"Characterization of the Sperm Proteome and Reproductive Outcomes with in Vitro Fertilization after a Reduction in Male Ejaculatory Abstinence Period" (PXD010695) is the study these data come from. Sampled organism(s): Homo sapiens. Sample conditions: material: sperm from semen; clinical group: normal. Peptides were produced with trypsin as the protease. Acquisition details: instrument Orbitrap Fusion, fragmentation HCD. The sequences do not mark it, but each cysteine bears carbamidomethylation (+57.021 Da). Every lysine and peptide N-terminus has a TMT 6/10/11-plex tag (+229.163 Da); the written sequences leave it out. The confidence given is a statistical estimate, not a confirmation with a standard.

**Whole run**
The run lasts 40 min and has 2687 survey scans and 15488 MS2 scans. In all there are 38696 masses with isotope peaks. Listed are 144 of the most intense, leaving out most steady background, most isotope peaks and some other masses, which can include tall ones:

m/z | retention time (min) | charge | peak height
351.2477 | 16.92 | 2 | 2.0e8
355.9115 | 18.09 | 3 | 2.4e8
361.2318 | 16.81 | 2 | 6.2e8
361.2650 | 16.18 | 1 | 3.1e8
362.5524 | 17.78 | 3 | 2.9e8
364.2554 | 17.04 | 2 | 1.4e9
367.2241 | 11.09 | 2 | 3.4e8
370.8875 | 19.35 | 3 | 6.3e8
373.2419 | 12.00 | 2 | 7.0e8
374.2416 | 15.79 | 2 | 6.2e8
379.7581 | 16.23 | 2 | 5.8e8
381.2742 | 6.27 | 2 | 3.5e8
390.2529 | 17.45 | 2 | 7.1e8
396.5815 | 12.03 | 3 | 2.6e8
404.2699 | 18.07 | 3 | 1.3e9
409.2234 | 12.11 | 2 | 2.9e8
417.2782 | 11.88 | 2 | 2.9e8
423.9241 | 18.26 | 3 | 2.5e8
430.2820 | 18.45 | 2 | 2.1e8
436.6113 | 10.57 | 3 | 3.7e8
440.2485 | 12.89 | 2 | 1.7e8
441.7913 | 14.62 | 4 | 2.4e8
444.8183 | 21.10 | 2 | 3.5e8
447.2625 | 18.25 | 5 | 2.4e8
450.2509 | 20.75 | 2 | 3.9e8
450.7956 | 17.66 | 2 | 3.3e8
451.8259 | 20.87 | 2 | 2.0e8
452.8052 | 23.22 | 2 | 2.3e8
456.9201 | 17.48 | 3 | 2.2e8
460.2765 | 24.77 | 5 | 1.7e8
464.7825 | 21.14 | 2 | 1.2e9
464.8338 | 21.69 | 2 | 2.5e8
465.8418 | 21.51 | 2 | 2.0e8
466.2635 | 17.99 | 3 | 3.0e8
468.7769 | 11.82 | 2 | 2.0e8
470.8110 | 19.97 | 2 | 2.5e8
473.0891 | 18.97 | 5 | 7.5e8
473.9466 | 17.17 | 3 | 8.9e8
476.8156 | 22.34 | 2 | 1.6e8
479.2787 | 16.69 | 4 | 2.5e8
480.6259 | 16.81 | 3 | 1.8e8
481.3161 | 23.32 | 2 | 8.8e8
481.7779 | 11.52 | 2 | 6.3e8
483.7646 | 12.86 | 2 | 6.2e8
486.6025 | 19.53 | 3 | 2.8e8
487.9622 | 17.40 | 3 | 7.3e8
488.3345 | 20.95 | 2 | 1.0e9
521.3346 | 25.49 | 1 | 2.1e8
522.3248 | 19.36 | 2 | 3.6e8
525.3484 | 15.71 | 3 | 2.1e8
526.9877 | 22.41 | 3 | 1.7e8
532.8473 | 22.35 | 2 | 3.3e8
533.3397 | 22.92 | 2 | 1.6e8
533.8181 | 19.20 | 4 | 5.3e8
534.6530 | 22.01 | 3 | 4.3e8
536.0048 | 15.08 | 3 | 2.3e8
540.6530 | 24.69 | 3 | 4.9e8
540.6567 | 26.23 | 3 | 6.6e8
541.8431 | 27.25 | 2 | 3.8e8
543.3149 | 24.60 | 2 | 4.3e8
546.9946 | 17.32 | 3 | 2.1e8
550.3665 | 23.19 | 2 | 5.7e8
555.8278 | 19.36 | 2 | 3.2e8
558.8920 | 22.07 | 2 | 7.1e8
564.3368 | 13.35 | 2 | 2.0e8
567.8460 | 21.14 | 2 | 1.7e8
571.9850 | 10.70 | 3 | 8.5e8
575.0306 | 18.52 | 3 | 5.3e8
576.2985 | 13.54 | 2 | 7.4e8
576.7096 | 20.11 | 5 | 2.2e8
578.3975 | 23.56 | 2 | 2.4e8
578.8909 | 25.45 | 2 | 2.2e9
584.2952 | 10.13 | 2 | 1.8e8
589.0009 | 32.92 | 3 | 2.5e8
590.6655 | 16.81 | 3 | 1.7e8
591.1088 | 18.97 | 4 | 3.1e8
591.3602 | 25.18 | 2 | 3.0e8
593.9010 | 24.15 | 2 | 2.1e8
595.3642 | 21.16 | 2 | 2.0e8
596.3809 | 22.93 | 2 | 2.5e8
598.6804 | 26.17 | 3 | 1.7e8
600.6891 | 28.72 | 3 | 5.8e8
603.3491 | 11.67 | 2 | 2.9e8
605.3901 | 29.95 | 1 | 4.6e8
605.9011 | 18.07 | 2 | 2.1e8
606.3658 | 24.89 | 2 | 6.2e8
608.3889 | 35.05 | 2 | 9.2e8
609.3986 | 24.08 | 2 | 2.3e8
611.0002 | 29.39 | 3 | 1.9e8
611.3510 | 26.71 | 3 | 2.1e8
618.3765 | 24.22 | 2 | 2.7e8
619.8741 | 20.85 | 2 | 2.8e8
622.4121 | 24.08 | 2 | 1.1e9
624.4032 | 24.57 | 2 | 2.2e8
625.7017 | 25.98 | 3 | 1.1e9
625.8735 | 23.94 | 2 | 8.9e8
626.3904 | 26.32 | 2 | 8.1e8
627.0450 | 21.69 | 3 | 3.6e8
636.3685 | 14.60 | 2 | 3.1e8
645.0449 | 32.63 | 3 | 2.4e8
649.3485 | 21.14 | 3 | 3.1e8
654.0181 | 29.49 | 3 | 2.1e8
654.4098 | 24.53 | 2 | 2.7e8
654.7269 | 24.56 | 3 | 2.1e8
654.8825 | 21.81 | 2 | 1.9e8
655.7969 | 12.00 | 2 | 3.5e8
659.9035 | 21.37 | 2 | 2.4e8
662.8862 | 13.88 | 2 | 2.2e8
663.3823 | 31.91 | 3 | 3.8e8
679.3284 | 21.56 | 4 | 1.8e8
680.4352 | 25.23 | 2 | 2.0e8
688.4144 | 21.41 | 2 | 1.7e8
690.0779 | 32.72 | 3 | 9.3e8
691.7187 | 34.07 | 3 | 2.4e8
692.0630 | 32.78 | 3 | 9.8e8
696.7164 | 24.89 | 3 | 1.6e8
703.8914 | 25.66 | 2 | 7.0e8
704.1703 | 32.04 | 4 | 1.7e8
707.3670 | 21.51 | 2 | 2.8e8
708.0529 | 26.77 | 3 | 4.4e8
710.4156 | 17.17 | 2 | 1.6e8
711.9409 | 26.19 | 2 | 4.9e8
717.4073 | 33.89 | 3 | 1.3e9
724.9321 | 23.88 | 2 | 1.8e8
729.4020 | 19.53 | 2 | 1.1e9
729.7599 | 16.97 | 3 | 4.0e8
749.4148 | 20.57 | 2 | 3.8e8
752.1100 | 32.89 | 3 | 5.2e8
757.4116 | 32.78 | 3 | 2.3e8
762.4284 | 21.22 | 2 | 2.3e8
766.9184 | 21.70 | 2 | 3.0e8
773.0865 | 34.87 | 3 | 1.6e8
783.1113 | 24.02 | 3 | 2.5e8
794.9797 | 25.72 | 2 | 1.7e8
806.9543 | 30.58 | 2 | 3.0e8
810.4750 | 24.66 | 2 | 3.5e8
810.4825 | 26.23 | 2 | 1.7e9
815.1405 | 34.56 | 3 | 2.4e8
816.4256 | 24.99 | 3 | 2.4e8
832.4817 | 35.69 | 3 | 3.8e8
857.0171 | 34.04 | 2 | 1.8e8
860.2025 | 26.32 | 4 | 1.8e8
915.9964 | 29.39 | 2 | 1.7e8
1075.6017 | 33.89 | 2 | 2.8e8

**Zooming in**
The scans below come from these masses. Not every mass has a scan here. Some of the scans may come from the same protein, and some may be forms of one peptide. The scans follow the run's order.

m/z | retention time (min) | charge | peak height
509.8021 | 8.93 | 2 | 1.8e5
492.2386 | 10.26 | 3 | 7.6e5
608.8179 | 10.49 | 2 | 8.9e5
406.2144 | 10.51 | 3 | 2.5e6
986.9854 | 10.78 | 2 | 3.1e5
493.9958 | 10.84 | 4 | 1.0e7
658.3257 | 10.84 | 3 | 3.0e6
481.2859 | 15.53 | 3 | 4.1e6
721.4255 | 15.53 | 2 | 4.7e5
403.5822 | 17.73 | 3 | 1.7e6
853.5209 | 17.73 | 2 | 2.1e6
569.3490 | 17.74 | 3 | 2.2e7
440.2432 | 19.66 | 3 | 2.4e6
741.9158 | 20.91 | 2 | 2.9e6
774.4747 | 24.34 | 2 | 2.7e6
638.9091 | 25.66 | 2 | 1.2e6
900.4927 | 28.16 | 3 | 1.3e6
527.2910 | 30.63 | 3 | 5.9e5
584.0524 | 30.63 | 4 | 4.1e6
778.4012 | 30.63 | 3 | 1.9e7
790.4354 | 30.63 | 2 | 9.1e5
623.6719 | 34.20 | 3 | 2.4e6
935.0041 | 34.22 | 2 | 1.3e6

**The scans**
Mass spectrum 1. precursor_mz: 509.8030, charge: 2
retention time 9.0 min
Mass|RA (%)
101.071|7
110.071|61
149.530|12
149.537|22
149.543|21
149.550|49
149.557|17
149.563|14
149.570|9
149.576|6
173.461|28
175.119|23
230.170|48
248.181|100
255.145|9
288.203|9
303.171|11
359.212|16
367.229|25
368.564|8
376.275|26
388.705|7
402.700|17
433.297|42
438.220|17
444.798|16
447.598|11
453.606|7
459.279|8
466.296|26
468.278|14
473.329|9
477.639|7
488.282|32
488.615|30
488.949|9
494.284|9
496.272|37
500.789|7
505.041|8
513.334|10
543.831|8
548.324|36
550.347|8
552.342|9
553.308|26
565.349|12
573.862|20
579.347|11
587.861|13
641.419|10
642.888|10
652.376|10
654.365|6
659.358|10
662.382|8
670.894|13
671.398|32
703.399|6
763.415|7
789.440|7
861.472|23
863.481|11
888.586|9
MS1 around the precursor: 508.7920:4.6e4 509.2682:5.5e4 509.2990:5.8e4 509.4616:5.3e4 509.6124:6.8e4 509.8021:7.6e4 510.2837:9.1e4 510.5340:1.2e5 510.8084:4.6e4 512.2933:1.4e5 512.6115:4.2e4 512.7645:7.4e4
Top hit: HVPPSPR (0.35)
Annotated peaks: 110.071 (imm(H)) | 230.170 (tag ion) | 466.296 (b2) | 553.308 (y5) | 367.229 (b1) | 175.119 (y1) | 652.376 (y6) | 255.145 (y2-NH3)

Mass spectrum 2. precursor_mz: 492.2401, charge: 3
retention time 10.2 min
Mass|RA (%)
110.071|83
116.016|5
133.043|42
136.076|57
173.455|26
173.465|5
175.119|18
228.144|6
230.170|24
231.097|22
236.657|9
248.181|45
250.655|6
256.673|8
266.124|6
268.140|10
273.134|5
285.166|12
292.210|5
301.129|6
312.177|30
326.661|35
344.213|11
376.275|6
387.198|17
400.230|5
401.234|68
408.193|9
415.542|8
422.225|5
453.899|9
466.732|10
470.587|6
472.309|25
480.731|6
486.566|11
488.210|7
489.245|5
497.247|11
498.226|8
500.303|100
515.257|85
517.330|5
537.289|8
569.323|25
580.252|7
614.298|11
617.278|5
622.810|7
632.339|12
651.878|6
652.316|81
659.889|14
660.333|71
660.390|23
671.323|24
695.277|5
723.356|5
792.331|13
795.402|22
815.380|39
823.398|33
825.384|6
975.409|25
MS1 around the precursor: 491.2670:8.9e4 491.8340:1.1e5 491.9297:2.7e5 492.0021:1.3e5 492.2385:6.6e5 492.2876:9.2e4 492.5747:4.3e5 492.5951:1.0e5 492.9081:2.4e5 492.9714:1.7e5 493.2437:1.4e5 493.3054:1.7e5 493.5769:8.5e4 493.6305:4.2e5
Top hit: NGVCYHQRPD (0.99)
Annotated peaks: 500.303 (b3) | 515.257 (y4) | 110.071 (imm(H)) | 652.316 (y5) | 660.333 (b4) | 401.234 (b2) | 136.076 (imm(Y)) | 133.043 (imm(C(cam))) | 815.380 (y6) | 326.661 (y5++) | 823.398 (b5) | 975.409 (y7) | 472.309 (a3) | 230.170 (tag ion) | 231.097 (y2) | 795.402 (a5) | 387.198 (y3) | 632.339 (a4) | 285.166 (int QR) | 497.247 (y4-H2O) | 344.213 (b1) | 486.566 (p-NH3+++) | 614.298 (b8-NH3++) | 408.193 (y6++) | 498.226 (y4-NH3) | 488.210 (y7++) | 622.810 (b8++) | 301.129 (int YH) | 480.731 (b6++) | 266.124 (int HQ) | 273.134 (int YH-CO) | 422.225 (int HQR)

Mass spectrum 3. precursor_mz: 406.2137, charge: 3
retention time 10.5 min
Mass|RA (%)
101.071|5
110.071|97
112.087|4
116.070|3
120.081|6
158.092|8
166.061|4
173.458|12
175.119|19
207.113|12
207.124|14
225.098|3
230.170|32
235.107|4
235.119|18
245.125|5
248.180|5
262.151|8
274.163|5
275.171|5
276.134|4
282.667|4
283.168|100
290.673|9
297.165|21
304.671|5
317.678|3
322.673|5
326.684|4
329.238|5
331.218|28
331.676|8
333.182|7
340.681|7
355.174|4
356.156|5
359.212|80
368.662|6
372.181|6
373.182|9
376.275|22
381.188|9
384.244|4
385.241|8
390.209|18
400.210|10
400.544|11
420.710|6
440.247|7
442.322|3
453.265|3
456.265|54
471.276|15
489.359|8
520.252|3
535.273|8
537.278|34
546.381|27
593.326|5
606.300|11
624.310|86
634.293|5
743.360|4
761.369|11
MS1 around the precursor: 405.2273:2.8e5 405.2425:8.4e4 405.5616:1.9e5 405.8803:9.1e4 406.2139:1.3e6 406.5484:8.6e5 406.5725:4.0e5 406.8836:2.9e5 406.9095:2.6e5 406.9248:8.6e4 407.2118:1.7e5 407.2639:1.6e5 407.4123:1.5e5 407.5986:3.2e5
Top hit: EPHSFQSR (0.99)
Annotated peaks: 110.071 (imm(H)) | 624.310 (y5) | 359.212 (b1) | 456.265 (b2) | 537.278 (y4) | 230.170 (tag ion) | 331.218 (a1) | 297.165 (b3++) | 175.119 (y1) | 235.119 (int PH) | 390.209 (y3) | 207.124 (int PH-CO) | 207.113 (int SF-CO) | 400.544 (p-H2O+++ iso1) | 606.300 (y5-H2O) | 761.369 (y6) | 400.210 (p-H2O+++) | 381.188 (y6++) | 373.182 (y3-NH3) | 262.151 (y2) | 158.092 (y1-NH3) | 331.676 (b4-H2O++) | 340.681 (b4++) | 372.181 (y6-H2O++) | 120.081 (imm(F)) | 420.710 (y7-H2O++) | 101.071 (imm(Q)) | 245.125 (y2-NH3) | 593.326 (b3) | 112.087 (imm(R-NH3)) | 743.360 (y6-H2O) | 235.107 (int SF) | 276.134 (int FQ) | 225.098 (int HS) | 520.252 (y4-NH3)

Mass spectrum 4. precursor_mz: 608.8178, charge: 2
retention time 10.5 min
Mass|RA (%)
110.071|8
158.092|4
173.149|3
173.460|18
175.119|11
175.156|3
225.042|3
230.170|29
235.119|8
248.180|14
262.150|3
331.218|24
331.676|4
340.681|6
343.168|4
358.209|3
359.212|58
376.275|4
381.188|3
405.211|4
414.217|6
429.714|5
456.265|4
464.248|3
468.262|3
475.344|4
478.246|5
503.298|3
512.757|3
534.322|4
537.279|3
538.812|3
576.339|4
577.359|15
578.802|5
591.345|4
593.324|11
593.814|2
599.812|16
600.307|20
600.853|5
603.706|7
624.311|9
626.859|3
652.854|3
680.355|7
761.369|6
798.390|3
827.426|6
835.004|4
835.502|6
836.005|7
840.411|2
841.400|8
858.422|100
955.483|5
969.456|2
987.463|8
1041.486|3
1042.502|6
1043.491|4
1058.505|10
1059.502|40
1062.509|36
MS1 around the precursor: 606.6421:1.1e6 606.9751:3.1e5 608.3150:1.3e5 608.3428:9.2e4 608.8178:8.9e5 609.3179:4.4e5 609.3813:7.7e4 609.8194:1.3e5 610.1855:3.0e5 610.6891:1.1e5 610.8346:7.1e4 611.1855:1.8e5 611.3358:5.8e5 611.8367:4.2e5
Same neutral mass as scan 3, in a different charge state and at about the same time. Shared peaks include scan 3's b3, b4++, y1, y2, y4, y5, y6 and y6++.
Top hit: EPHSFQSR (0.99)
Annotated peaks: 858.422 (y7) | 359.212 (b1) | 230.170 (tag ion) | 331.218 (a1) | 600.307 (p-NH3++) | 599.812 (p-H2O++) | 175.119 (y1) | 593.324 (b3) | 624.311 (y5) | 235.119 (int PH) | 110.071 (imm(H)) | 841.400 (y7-NH3) | 680.355 (b4) | 761.369 (y6) | 414.217 (b5++) | 827.426 (b5) | 340.681 (b4++) | 955.483 (b6) | 429.714 (y7++) | 478.246 (b6++) | 405.211 (b5-H2O++) | 456.265 (b2) | 331.676 (b4-H2O++) | 158.092 (y1-NH3) | 381.188 (y6++) | 262.150 (y2) | 512.757 (b7-H2O++) | 537.279 (y4) | 840.411 (y7-H2O)

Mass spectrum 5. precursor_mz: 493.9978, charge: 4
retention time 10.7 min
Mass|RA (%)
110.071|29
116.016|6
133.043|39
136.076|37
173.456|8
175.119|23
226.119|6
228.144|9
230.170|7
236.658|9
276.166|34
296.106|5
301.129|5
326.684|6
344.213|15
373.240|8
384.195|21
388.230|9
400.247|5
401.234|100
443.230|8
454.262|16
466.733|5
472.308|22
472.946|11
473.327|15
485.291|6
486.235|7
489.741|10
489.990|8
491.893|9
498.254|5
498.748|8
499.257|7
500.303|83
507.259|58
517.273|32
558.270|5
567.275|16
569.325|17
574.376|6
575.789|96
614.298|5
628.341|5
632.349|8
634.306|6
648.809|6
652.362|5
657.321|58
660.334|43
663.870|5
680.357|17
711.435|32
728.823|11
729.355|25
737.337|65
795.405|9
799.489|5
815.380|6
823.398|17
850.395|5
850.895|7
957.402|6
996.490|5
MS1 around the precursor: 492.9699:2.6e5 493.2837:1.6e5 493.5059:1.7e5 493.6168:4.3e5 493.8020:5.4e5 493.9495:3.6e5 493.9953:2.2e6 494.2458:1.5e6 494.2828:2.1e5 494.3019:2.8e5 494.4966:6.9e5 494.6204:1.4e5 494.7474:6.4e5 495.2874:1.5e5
Relative to scan 2, this peptide measures about 498.26 Da heavier. The peaks in common include scan 2's b1, b2, b3, b4 and b5. Moved by the same mass, divided by the ion's charge: that scan's y2 to 729.355 (y6 here), y5++ to 575.789 (y9++ here), y6++ to 657.321 (y10++ here), y7++ to 737.337 (y11++ here).
Top hit: NGVCYHQRPDENVR (0.99)
Annotated peaks: 401.234 (b2) | 575.789 (y9++) | 500.303 (b3) | 737.337 (y11++) | 657.321 (y10++) | 507.259 (y8++) | 660.334 (b4) | 133.043 (imm(C(cam))) | 136.076 (imm(Y)) | 517.273 (y4) | 110.071 (imm(H)) | 729.355 (y6) | 175.119 (y1) | 472.308 (a3) | 384.195 (y9+++) | 823.398 (b5) | 344.213 (b1) | 728.823 (y11-NH3++) | 489.741 (p-NH3++++) | 491.893 (y11+++) | 795.405 (a5) | 388.230 (y3) | 498.748 (y8-NH3++) | 443.230 (y7++) | 489.990 (p-NH3++++ iso1) | 373.240 (a2) | 486.235 (b10+++) | 850.895 (b12++ iso1) | 230.170 (tag ion) | 499.257 (y4-H2O) | 815.380 (y13++) | 648.809 (y10-NH3++) | 996.490 (y8-NH3) | 301.129 (int YH) | 850.395 (b12++) | 498.254 (y8-H2O++)

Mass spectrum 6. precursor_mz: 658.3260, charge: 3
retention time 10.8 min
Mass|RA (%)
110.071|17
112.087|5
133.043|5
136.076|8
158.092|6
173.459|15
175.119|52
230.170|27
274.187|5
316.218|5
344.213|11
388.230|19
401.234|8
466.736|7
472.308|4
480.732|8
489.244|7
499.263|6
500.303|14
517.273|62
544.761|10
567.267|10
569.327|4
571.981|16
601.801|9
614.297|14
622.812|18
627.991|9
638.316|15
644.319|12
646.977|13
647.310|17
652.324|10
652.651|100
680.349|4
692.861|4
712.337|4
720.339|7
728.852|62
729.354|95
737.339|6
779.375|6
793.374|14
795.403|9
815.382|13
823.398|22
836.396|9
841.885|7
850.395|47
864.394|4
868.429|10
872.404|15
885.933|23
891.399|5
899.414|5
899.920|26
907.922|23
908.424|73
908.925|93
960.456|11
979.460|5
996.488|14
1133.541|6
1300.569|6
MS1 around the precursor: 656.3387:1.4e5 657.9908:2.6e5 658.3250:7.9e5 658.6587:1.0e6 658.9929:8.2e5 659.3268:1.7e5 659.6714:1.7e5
Same neutral mass as scan 5, in a different charge state and at about the same time. The peaks in common include scan 5's b5, b12++, y1, y3, y4, y6, y11++ and y13++.
Top hit: NGVCYHQRPDENVR (0.99)
Annotated peaks: 652.651 (p-NH3+++) | 729.354 (y6) | 517.273 (y4) | 728.852 (b10++) | 175.119 (y1) | 850.395 (b12++) | 230.170 (tag ion) | 899.920 (b13++) | 823.398 (b5) | 388.230 (y3) | 622.812 (b8++) | 110.071 (imm(H)) | 996.488 (y8-NH3) | 793.374 (b11++) | 500.303 (b3) | 815.382 (y13++) | 344.213 (b1) | 960.456 (b6) | 868.429 (y7-NH3) | 544.761 (b7++) | 652.324 (p-H2O+++) | 795.403 (a5) | 136.076 (imm(Y)) | 480.732 (b6++) | 401.234 (b2) | 720.339 (b10-NH3++) | 841.885 (b12-NH3++) | 158.092 (y1-NH3) | 737.339 (y11++) | 1133.541 (y9-NH3) | 499.263 (y4-H2O) | 274.187 (y2) | 112.087 (imm(R-NH3)) | 316.218 (a1) | 133.043 (imm(C(cam))) | 472.308 (a3)

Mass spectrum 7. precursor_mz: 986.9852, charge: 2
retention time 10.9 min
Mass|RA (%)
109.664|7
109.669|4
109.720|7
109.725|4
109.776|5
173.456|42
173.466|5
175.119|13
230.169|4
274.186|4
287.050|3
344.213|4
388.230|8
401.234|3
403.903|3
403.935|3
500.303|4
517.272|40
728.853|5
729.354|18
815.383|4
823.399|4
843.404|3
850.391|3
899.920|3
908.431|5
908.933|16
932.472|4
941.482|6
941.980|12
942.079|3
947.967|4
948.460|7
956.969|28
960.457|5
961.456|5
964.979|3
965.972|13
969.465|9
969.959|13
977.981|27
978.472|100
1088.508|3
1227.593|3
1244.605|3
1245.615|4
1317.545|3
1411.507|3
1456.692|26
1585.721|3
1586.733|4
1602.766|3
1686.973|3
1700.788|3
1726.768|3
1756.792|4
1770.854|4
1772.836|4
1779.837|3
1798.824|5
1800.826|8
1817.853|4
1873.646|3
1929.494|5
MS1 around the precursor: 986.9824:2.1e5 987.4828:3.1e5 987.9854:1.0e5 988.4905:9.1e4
Same neutral mass as scan 6, at another charge and at about the same time. Recurring here: scan 6's b12++, b13++, y1, y2, y3, y4, y6 and y13++.
Top hit: NGVCYHQRPDENVR (0.99)
Annotated peaks: 978.472 (p-NH3++) | 517.272 (y4) | 977.981 (p-H2O++) | 1456.692 (b10) | 729.354 (y6) | 175.119 (y1) | 388.230 (y3) | 728.853 (b10++) | 961.456 (b6 iso1) | 960.457 (b6) | 1798.824 (b13) | 815.383 (y13++) | 823.399 (b5) | 1770.854 (a13) | 344.213 (b1) | 500.303 (b3) | 230.169 (tag ion) | 1245.615 (b8 iso1) | 274.186 (y2) | 1586.733 (b11 iso1) | 1088.508 (b7) | 850.391 (b12++) | 899.920 (b13++) | 1585.721 (b11) | 1227.593 (b8-NH3) | 401.234 (b2) | 1244.605 (b8)

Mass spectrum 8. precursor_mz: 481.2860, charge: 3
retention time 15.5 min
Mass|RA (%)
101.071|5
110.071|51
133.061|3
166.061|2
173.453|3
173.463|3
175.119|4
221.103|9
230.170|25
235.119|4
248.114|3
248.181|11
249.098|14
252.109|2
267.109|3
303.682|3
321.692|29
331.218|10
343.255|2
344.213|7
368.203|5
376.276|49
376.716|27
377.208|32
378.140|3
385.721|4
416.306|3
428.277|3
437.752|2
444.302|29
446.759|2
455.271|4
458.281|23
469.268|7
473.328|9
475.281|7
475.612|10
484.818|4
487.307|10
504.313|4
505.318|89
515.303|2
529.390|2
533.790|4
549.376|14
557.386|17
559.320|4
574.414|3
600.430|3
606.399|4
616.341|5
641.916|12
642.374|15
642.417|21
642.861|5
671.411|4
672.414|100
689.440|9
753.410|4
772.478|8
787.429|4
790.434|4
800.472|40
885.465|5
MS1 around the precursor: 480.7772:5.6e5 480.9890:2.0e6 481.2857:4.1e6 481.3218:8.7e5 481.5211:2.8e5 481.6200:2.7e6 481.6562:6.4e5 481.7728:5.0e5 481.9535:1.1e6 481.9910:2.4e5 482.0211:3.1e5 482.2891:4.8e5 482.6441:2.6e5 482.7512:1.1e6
Top hit: TIIDQHEK (0.99)
Annotated peaks: 672.414 (b4) | 505.318 (y2) | 110.071 (imm(H)) | 376.276 (y1) | 800.472 (b5) | 377.208 (y4-NH3++) | 321.692 (y3++) | 444.302 (b2) | 376.716 (y4-H2O++) | 230.170 (tag ion) | 557.386 (b3) | 642.374 (y3) | 249.098 (int HE-H2O) | 487.307 (y2-H2O) | 475.612 (p-NH3+++) | 331.218 (b1) | 772.478 (a5) | 475.281 (p-H2O+++) | 469.268 (b6++) | 885.465 (y5) | 101.071 (imm(Q)) | 385.721 (y4++) | 533.790 (b7++) | 753.410 (y4-NH3) | 416.306 (a2) | 267.109 (int HE) | 529.390 (a3)

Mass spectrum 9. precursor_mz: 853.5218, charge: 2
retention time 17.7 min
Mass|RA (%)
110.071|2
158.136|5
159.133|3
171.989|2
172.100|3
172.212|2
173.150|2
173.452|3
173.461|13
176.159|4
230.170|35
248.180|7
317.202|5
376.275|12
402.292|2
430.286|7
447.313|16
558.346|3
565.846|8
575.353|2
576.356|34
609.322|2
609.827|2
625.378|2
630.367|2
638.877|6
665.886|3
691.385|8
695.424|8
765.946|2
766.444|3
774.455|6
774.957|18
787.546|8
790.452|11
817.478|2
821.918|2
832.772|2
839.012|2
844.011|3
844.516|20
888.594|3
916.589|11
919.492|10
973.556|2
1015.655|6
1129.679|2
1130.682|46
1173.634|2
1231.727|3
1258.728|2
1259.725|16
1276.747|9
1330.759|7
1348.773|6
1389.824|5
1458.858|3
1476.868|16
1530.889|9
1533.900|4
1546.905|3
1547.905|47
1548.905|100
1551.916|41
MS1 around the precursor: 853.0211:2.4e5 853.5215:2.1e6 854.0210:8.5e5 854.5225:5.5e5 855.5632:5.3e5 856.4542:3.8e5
Top hit: SIKEVDEAK (0.99)
Annotated peaks: 1130.682 (b6) | 230.170 (tag ion) | 576.356 (y3) | 844.516 (p-H2O++) | 447.313 (y2) | 1259.725 (b7) | 376.275 (y1) | 916.589 (b4) | 790.452 (y5) | 919.492 (y6) | 1276.747 (y7) | 787.546 (b3) | 691.385 (y4) | 565.846 (b6++) | 695.424 (y8++) | 1330.759 (b8) | 430.286 (b2) | 1015.655 (b5) | 638.877 (y7++) | 317.202 (b1) | 1389.824 (y8) | 665.886 (b8++) | 558.346 (y3-H2O) | 888.594 (a4) | 1231.727 (a7) | 630.367 (b7++) | 402.292 (a2) | 1258.728 (y7-H2O)

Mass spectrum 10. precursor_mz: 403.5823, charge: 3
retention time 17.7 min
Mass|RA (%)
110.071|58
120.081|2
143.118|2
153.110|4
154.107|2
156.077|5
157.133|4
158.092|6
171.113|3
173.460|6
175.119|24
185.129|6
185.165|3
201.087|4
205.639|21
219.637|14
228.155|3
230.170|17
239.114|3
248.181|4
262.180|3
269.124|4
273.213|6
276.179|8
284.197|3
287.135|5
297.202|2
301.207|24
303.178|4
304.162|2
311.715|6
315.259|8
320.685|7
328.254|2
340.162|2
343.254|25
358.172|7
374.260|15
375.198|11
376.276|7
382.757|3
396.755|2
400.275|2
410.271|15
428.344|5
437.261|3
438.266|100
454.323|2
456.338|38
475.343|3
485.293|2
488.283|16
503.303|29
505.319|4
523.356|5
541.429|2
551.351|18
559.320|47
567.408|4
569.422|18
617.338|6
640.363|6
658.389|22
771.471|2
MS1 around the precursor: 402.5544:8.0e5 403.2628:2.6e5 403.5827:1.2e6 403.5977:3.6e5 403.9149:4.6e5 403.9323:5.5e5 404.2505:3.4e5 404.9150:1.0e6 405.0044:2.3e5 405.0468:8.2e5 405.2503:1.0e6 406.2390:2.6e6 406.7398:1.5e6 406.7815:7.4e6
Top hit: AHLVALAER (0.99)
Annotated peaks: 438.266 (b2) | 110.071 (imm(H)) | 559.320 (y5) | 175.119 (y1) | 301.207 (b1) | 658.389 (y6) | 551.351 (b3) | 230.170 (tag ion) | 488.283 (y4) | 410.271 (a2) | 219.637 (b2++) | 375.198 (y3) | 276.179 (b3++) | 358.172 (y3-NH3) | 158.092 (y1-NH3) | 273.213 (a1) | 185.129 (int AL) | 523.356 (a3) | 287.135 (y2-NH3) | 201.087 (int AE) | 157.133 (int AL-CO) | 171.113 (int VA) | 284.197 (int LVA) | 304.162 (y2) | 771.471 (y7) | 143.118 (int VA-CO)

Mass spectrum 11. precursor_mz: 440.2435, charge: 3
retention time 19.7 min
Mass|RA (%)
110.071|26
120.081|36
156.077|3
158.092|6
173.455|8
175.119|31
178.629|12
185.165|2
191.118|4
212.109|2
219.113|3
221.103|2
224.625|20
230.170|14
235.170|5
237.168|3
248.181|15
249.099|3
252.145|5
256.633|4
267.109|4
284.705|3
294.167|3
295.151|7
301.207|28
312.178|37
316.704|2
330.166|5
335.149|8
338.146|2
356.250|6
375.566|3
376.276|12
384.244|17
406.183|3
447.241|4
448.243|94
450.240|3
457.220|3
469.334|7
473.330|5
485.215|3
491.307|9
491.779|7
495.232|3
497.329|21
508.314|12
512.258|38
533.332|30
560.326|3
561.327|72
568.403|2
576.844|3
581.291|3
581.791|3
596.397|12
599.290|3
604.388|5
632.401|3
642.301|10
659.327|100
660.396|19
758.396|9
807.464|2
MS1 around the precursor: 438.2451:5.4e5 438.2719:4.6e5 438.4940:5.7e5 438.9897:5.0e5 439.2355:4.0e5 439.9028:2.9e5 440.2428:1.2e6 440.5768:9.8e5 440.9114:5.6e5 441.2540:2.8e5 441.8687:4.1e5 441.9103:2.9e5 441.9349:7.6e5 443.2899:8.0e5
Top hit: AM[+15.9949]LVFAEHR (0.99)
Annotated peaks: 659.327 (y5) | 448.243 (b2) | 561.327 (b3) | 512.258 (y4) | 312.178 (y2) | 120.081 (imm(F)) | 175.119 (y1) | 533.332 (a3) | 301.207 (b1) | 110.071 (imm(H)) | 497.329 (b3-CH4SO) | 660.396 (b4) | 384.244 (b2-CH4SO) | 230.170 (tag ion) | 596.397 (b4-CH4SO) | 642.301 (y5-NH3) | 758.396 (y6) | 295.151 (y2-NH3) | 158.092 (y1-NH3) | 330.166 (y5++) | 256.633 (y4++) | 191.118 (int FA-CO) | 267.109 (int EH) | 495.232 (y4-NH3) | 249.099 (int EH-H2O) | 219.113 (int FA) | 632.401 (a4) | 485.215 (int FAEH) | 294.167 (y2-H2O) | 212.109 (y3-H2O++) | 807.464 (b5) | 338.146 (int AEH)

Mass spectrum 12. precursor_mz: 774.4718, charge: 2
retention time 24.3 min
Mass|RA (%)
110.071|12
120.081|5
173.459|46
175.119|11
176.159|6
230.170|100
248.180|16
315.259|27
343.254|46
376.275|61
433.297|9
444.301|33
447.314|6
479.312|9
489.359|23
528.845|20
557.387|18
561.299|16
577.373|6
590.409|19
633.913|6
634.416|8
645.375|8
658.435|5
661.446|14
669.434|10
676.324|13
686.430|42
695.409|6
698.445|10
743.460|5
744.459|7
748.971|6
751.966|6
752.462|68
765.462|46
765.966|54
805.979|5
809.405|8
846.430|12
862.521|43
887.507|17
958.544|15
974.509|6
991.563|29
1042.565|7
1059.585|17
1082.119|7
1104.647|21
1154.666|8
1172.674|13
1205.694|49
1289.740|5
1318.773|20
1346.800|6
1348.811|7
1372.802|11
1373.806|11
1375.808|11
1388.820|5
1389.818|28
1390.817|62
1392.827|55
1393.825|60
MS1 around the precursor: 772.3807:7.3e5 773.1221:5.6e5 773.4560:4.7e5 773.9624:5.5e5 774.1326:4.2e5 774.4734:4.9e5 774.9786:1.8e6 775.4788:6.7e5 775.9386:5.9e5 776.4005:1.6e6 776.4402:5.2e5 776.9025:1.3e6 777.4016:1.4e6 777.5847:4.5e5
Top hit: LTLESNATLK (0.99)
Annotated peaks: 230.170 (tag ion) | 376.275 (y1) | 765.966 (p-NH3++) | 1205.694 (y9) | 343.254 (b1) | 862.521 (y6) | 686.430 (b4) | 444.301 (b2) | 991.563 (y7) | 315.259 (a1) | 489.359 (y2) | 1104.647 (y8) | 590.409 (y3) | 557.387 (b3) | 1059.585 (b8) | 887.507 (b6) | 958.544 (b7) | 661.446 (y4) | 1172.674 (b9) | 1154.666 (b9-H2O) | 1042.565 (b8-NH3) | 658.435 (a4)

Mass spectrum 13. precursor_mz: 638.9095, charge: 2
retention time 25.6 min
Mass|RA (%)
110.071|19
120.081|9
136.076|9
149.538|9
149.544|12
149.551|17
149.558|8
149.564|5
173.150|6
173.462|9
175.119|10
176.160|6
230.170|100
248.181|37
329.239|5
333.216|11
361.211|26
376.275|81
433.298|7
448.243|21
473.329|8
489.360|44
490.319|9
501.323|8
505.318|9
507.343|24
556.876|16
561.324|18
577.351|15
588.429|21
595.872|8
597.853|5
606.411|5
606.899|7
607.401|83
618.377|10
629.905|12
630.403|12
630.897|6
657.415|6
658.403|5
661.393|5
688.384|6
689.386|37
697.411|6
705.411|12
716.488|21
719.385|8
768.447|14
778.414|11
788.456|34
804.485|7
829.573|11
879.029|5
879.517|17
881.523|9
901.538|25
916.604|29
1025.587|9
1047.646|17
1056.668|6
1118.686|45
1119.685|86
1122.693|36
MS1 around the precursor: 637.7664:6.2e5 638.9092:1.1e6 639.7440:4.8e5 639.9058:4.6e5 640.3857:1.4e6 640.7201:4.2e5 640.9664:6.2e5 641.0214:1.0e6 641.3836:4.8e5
Top hit: MSLQVIK (0.99)
Annotated peaks: 230.170 (tag ion) | 376.275 (y1) | 489.360 (y2) | 689.386 (b4) | 788.456 (b5) | 916.604 (y6) | 361.211 (b1) | 901.538 (b6) | 588.429 (y3) | 448.243 (b2) | 716.488 (y4) | 561.324 (b3) | 630.403 (p-H2O++ iso1) | 629.905 (p-H2O++) | 333.216 (a1) | 829.573 (y5) | 661.393 (a4)

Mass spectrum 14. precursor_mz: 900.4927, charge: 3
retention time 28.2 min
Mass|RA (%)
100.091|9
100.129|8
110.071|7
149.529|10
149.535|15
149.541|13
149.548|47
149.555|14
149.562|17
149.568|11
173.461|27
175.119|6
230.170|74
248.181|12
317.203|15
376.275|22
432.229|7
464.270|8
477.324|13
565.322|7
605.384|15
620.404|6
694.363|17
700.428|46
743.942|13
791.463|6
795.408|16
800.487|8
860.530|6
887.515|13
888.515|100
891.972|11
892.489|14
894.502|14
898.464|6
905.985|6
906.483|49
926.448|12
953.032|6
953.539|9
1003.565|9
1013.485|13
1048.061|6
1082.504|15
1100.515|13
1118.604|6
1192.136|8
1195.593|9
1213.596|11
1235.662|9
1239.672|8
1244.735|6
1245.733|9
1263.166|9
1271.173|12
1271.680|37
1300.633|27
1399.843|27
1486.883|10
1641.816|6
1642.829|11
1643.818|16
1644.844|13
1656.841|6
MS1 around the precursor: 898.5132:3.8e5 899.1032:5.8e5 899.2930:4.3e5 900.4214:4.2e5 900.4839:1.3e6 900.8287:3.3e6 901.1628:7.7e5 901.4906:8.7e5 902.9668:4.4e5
Top hit: SFTETMSSLSPGKPWQTK (0.99)
Annotated peaks: 888.515 (y5) | 230.170 (tag ion) | 906.483 (b13++) | 700.428 (y8++) | 1300.633 (b10) | 1399.843 (y8) | 376.275 (y1) | 694.363 (b4) | 795.408 (b5) | 605.384 (y3) | 317.203 (b1) | 1082.504 (b8-H2O) | 894.502 (p-H2O+++) | 1013.485 (b7) | 743.942 (y9++) | 887.515 (y12++) | 477.324 (y2) | 1100.515 (b8) | 926.448 (b6) | 1213.596 (b9) | 1486.883 (y9) | 1003.565 (y14++) | 953.539 (y13++ iso1) | 1195.593 (b9-H2O) | 1192.136 (y17++) | 464.270 (b2) | 800.487 (y10++) | 565.322 (b3) | 1048.061 (b15++) | 953.032 (y13++) | 791.463 (y4) | 1118.604 (y16++)

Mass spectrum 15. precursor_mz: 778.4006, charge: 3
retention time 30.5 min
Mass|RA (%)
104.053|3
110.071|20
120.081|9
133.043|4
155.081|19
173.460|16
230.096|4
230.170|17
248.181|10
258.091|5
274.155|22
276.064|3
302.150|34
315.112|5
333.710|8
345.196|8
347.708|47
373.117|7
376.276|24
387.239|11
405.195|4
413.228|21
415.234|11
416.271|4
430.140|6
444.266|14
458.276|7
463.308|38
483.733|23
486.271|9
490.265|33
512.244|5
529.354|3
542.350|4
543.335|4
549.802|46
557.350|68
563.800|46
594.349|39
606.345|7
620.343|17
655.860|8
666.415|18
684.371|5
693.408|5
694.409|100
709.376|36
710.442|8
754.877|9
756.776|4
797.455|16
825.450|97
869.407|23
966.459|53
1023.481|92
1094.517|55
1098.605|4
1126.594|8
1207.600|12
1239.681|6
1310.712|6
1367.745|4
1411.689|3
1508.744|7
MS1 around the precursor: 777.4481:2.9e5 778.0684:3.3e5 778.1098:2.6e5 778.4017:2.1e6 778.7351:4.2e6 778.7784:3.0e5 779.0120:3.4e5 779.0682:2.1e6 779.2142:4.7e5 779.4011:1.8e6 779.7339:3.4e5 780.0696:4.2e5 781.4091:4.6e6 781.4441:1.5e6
Top hit: DVLHMPGFLAGPCDMSK (0.99)
Annotated peaks: 694.409 (b4) | 825.450 (b5) | 1023.481 (y7) | 557.350 (b3) | 1094.517 (y8) | 966.459 (y6) | 347.708 (b4++) | 563.800 (b8++) | 594.349 (y3) | 463.308 (y2) | 709.376 (y4) | 302.150 (int PGF) | 490.265 (b7++) | 376.276 (y1) | 483.733 (y6++) | 869.407 (y5) | 413.228 (b5++) | 110.071 (imm(H)) | 155.081 (int PG) | 666.415 (a4) | 620.343 (b9++) | 230.170 (tag ion) | 797.455 (a5) | 444.266 (b2) | 1207.600 (y9) | 415.234 (int PGFL) | 486.271 (int PGFLA) | 120.081 (imm(F)) | 754.877 (y12++) | 345.196 (b1) | 655.860 (b10++) | 1126.594 (b8) | 373.117 (int PCD) | 1508.744 (y12) | 1310.712 (b10) | 430.140 (int GPCD) | 1239.681 (b9) | 512.244 (y7++) | 684.371 (b11++) | 258.091 (int PC) | 315.112 (int GPC) | 1367.745 (b11) | 416.271 (a2) | 133.043 (imm(C(cam))) | 230.096 (int PC-CO) | 276.064 (int CD) | 1411.689 (y11) | 104.053 (imm(M)) | 529.354 (a3)

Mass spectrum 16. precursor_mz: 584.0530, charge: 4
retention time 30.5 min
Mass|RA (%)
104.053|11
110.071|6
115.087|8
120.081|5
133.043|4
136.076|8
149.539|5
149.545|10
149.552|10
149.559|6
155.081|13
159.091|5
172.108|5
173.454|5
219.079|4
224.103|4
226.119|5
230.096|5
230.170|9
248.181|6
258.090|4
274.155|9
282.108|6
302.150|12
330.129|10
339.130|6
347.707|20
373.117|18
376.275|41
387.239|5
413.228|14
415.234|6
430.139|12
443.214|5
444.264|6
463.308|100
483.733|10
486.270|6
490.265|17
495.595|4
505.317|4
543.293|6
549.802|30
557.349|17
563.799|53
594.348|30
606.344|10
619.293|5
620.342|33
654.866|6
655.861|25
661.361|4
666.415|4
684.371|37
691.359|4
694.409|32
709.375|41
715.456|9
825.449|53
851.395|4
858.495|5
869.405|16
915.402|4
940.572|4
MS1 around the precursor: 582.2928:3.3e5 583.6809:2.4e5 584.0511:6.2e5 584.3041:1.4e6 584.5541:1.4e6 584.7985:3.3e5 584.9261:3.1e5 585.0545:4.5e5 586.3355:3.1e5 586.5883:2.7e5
Same neutral mass as scan 15, at another charge and at about the same time. Recurring here: that scan's b10++, b11++, y1, y2, y3, y4, y5 and y6++.
Top hit: DVLHMPGFLAGPCDMSK (0.99)
Annotated peaks: 463.308 (y2) | 825.449 (b5) | 563.799 (b8++) | 376.275 (y1) | 709.375 (y4) | 684.371 (b11++) | 620.342 (b9++) | 694.409 (b4) | 594.348 (y3) | 655.861 (b10++) | 347.707 (b4++) | 373.117 (int PCD) | 490.265 (b7++) | 557.349 (b3) | 869.405 (y5) | 413.228 (b5++) | 155.081 (int PG) | 302.150 (int PGF) | 430.139 (int GPCD) | 104.053 (imm(M)) | 483.733 (y6++) | 230.170 (tag ion) | 110.071 (imm(H)) | 486.270 (int PGFLA) | 415.234 (int PGFL) | 543.293 (int PGFLAG) | 444.264 (b2) | 120.081 (imm(F)) | 226.119 (int AGP) | 230.096 (int PC-CO) | 258.090 (int PC) | 666.415 (a4) | 219.079 (int MS) | 851.395 (y5-H2O) | 691.359 (y4-H2O) | 133.043 (imm(C(cam)))

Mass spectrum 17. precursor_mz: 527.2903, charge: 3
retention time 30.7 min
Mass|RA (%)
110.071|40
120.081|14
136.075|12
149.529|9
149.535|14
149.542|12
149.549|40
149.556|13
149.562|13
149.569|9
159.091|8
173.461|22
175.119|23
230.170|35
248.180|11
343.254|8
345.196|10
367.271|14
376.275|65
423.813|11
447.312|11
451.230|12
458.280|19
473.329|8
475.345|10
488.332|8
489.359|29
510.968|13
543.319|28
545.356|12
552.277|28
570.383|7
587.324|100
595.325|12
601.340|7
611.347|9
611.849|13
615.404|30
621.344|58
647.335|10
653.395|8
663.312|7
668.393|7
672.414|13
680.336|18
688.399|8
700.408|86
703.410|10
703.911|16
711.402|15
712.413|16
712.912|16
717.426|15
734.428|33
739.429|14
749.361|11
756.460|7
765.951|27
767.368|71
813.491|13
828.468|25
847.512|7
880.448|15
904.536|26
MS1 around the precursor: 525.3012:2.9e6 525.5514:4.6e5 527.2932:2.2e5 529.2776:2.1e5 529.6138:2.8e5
Top hit: DIEILSQTFER (0.99)
Annotated peaks: 587.324 (b3) | 700.408 (b4) | 767.368 (y6) | 230.170 (tag ion) | 552.277 (y4) | 175.119 (y1) | 458.280 (b2) | 680.336 (y5) | 880.448 (y7) | 120.081 (imm(F)) | 813.491 (b5) | 672.414 (a4) | 451.230 (y3) | 749.361 (y6-H2O) | 345.196 (b1) | 663.312 (y5-NH3)

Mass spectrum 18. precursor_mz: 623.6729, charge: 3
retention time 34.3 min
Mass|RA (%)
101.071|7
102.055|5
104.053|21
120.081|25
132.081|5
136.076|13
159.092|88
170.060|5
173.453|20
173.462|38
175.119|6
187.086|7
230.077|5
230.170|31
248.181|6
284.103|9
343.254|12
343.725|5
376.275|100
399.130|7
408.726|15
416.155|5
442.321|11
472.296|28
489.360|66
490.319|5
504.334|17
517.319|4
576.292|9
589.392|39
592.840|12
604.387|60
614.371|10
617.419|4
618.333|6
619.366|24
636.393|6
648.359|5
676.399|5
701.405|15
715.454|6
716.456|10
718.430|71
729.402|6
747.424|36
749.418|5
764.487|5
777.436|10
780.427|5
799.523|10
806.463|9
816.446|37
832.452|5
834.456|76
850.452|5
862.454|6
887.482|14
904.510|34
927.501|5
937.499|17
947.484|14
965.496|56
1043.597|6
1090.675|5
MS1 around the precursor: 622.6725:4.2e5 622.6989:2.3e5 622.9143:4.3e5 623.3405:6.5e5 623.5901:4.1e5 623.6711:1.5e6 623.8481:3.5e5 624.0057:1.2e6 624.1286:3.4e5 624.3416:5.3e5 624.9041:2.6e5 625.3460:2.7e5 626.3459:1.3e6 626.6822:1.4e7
Top hit: LEFQSMWNDLK (0.99)
Annotated peaks: 376.275 (y1) | 159.092 (imm(W)) | 834.456 (b5) | 718.430 (y4) | 489.360 (y2) | 604.387 (y3) | 965.496 (b6) | 816.446 (b5-H2O) | 747.424 (b4) | 904.510 (y5) | 230.170 (tag ion) | 472.296 (b2) | 120.081 (imm(F)) | 619.366 (b3) | 104.053 (imm(M)) | 937.499 (a6) | 701.405 (y4-NH3) | 947.484 (b6-H2O) | 887.482 (y5-NH3) | 343.254 (b1) | 806.463 (a5) | 101.071 (imm(Q)) | 102.055 (imm(E)) | 416.155 (int WND) | 230.077 (int ND)

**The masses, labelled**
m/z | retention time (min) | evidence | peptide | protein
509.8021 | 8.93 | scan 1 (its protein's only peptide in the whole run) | HVPPSPR (only a guess) | SEMA3F, if the peptide is right (rests on one peptide)
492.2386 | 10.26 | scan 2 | NGVCYHQRPD | TMEM190
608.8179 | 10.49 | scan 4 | EPHSFQSR | MYG1
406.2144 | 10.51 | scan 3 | EPHSFQSR | MYG1
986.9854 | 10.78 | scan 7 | NGVCYHQRPDENVR | TMEM190
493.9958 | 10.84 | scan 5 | NGVCYHQRPDENVR | TMEM190
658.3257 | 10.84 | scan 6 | NGVCYHQRPDENVR | TMEM190
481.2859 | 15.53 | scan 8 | TIIDQHEK | CCDC65
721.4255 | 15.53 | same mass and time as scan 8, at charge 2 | TIIDQHEK | CCDC65
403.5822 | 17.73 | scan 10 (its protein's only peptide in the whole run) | AHLVALAER | PSMA6 (rests on one peptide)
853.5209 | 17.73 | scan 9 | SIKEVDEAK | CAST
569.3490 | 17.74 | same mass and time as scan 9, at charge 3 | SIKEVDEAK | CAST
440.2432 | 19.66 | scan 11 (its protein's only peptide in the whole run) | AM[+15.9949]LVFAEHR | PRCP (rests on one peptide)
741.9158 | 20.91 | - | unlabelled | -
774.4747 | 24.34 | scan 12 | LTLESNATLK | CCDC65
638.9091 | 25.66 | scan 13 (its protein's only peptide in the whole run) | MSLQVIK | NLRP2 (rests on one peptide)
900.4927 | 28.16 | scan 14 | SFTETMSSLSPGKPWQTK | MYG1
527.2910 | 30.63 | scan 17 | DIEILSQTFER | CCDC65
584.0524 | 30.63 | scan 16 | DVLHMPGFLAGPCDMSK | TMEM190
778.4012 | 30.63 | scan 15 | DVLHMPGFLAGPCDMSK | TMEM190
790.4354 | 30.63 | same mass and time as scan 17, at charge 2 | DIEILSQTFER | CCDC65
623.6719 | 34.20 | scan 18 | LEFQSMWNDLK | CCDC65
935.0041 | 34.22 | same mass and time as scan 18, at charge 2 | LEFQSMWNDLK | CCDC65

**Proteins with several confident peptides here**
- Scans 2, 5, 6, 7, 15 and 16: 3 peptides of Transmembrane protein 190 (TMEM190, Q8WZ59). These scans cover residues 64-77 and 108-124 of its 177 residues.
- Scans 3, 4 and 14: 2 peptides of MYG1 exonuclease (MYG1, Q9HB07). These scans cover residues 111-128 and 309-316 of its 376 residues.
- Scans 8, 12, 17 and 18: 4 peptides of Dynein regulatory complex subunit 2 (CCDC65, Q8IXS2). These scans cover residues 80-90, 159-166, 191-201 and 325-334 of its 484 residues.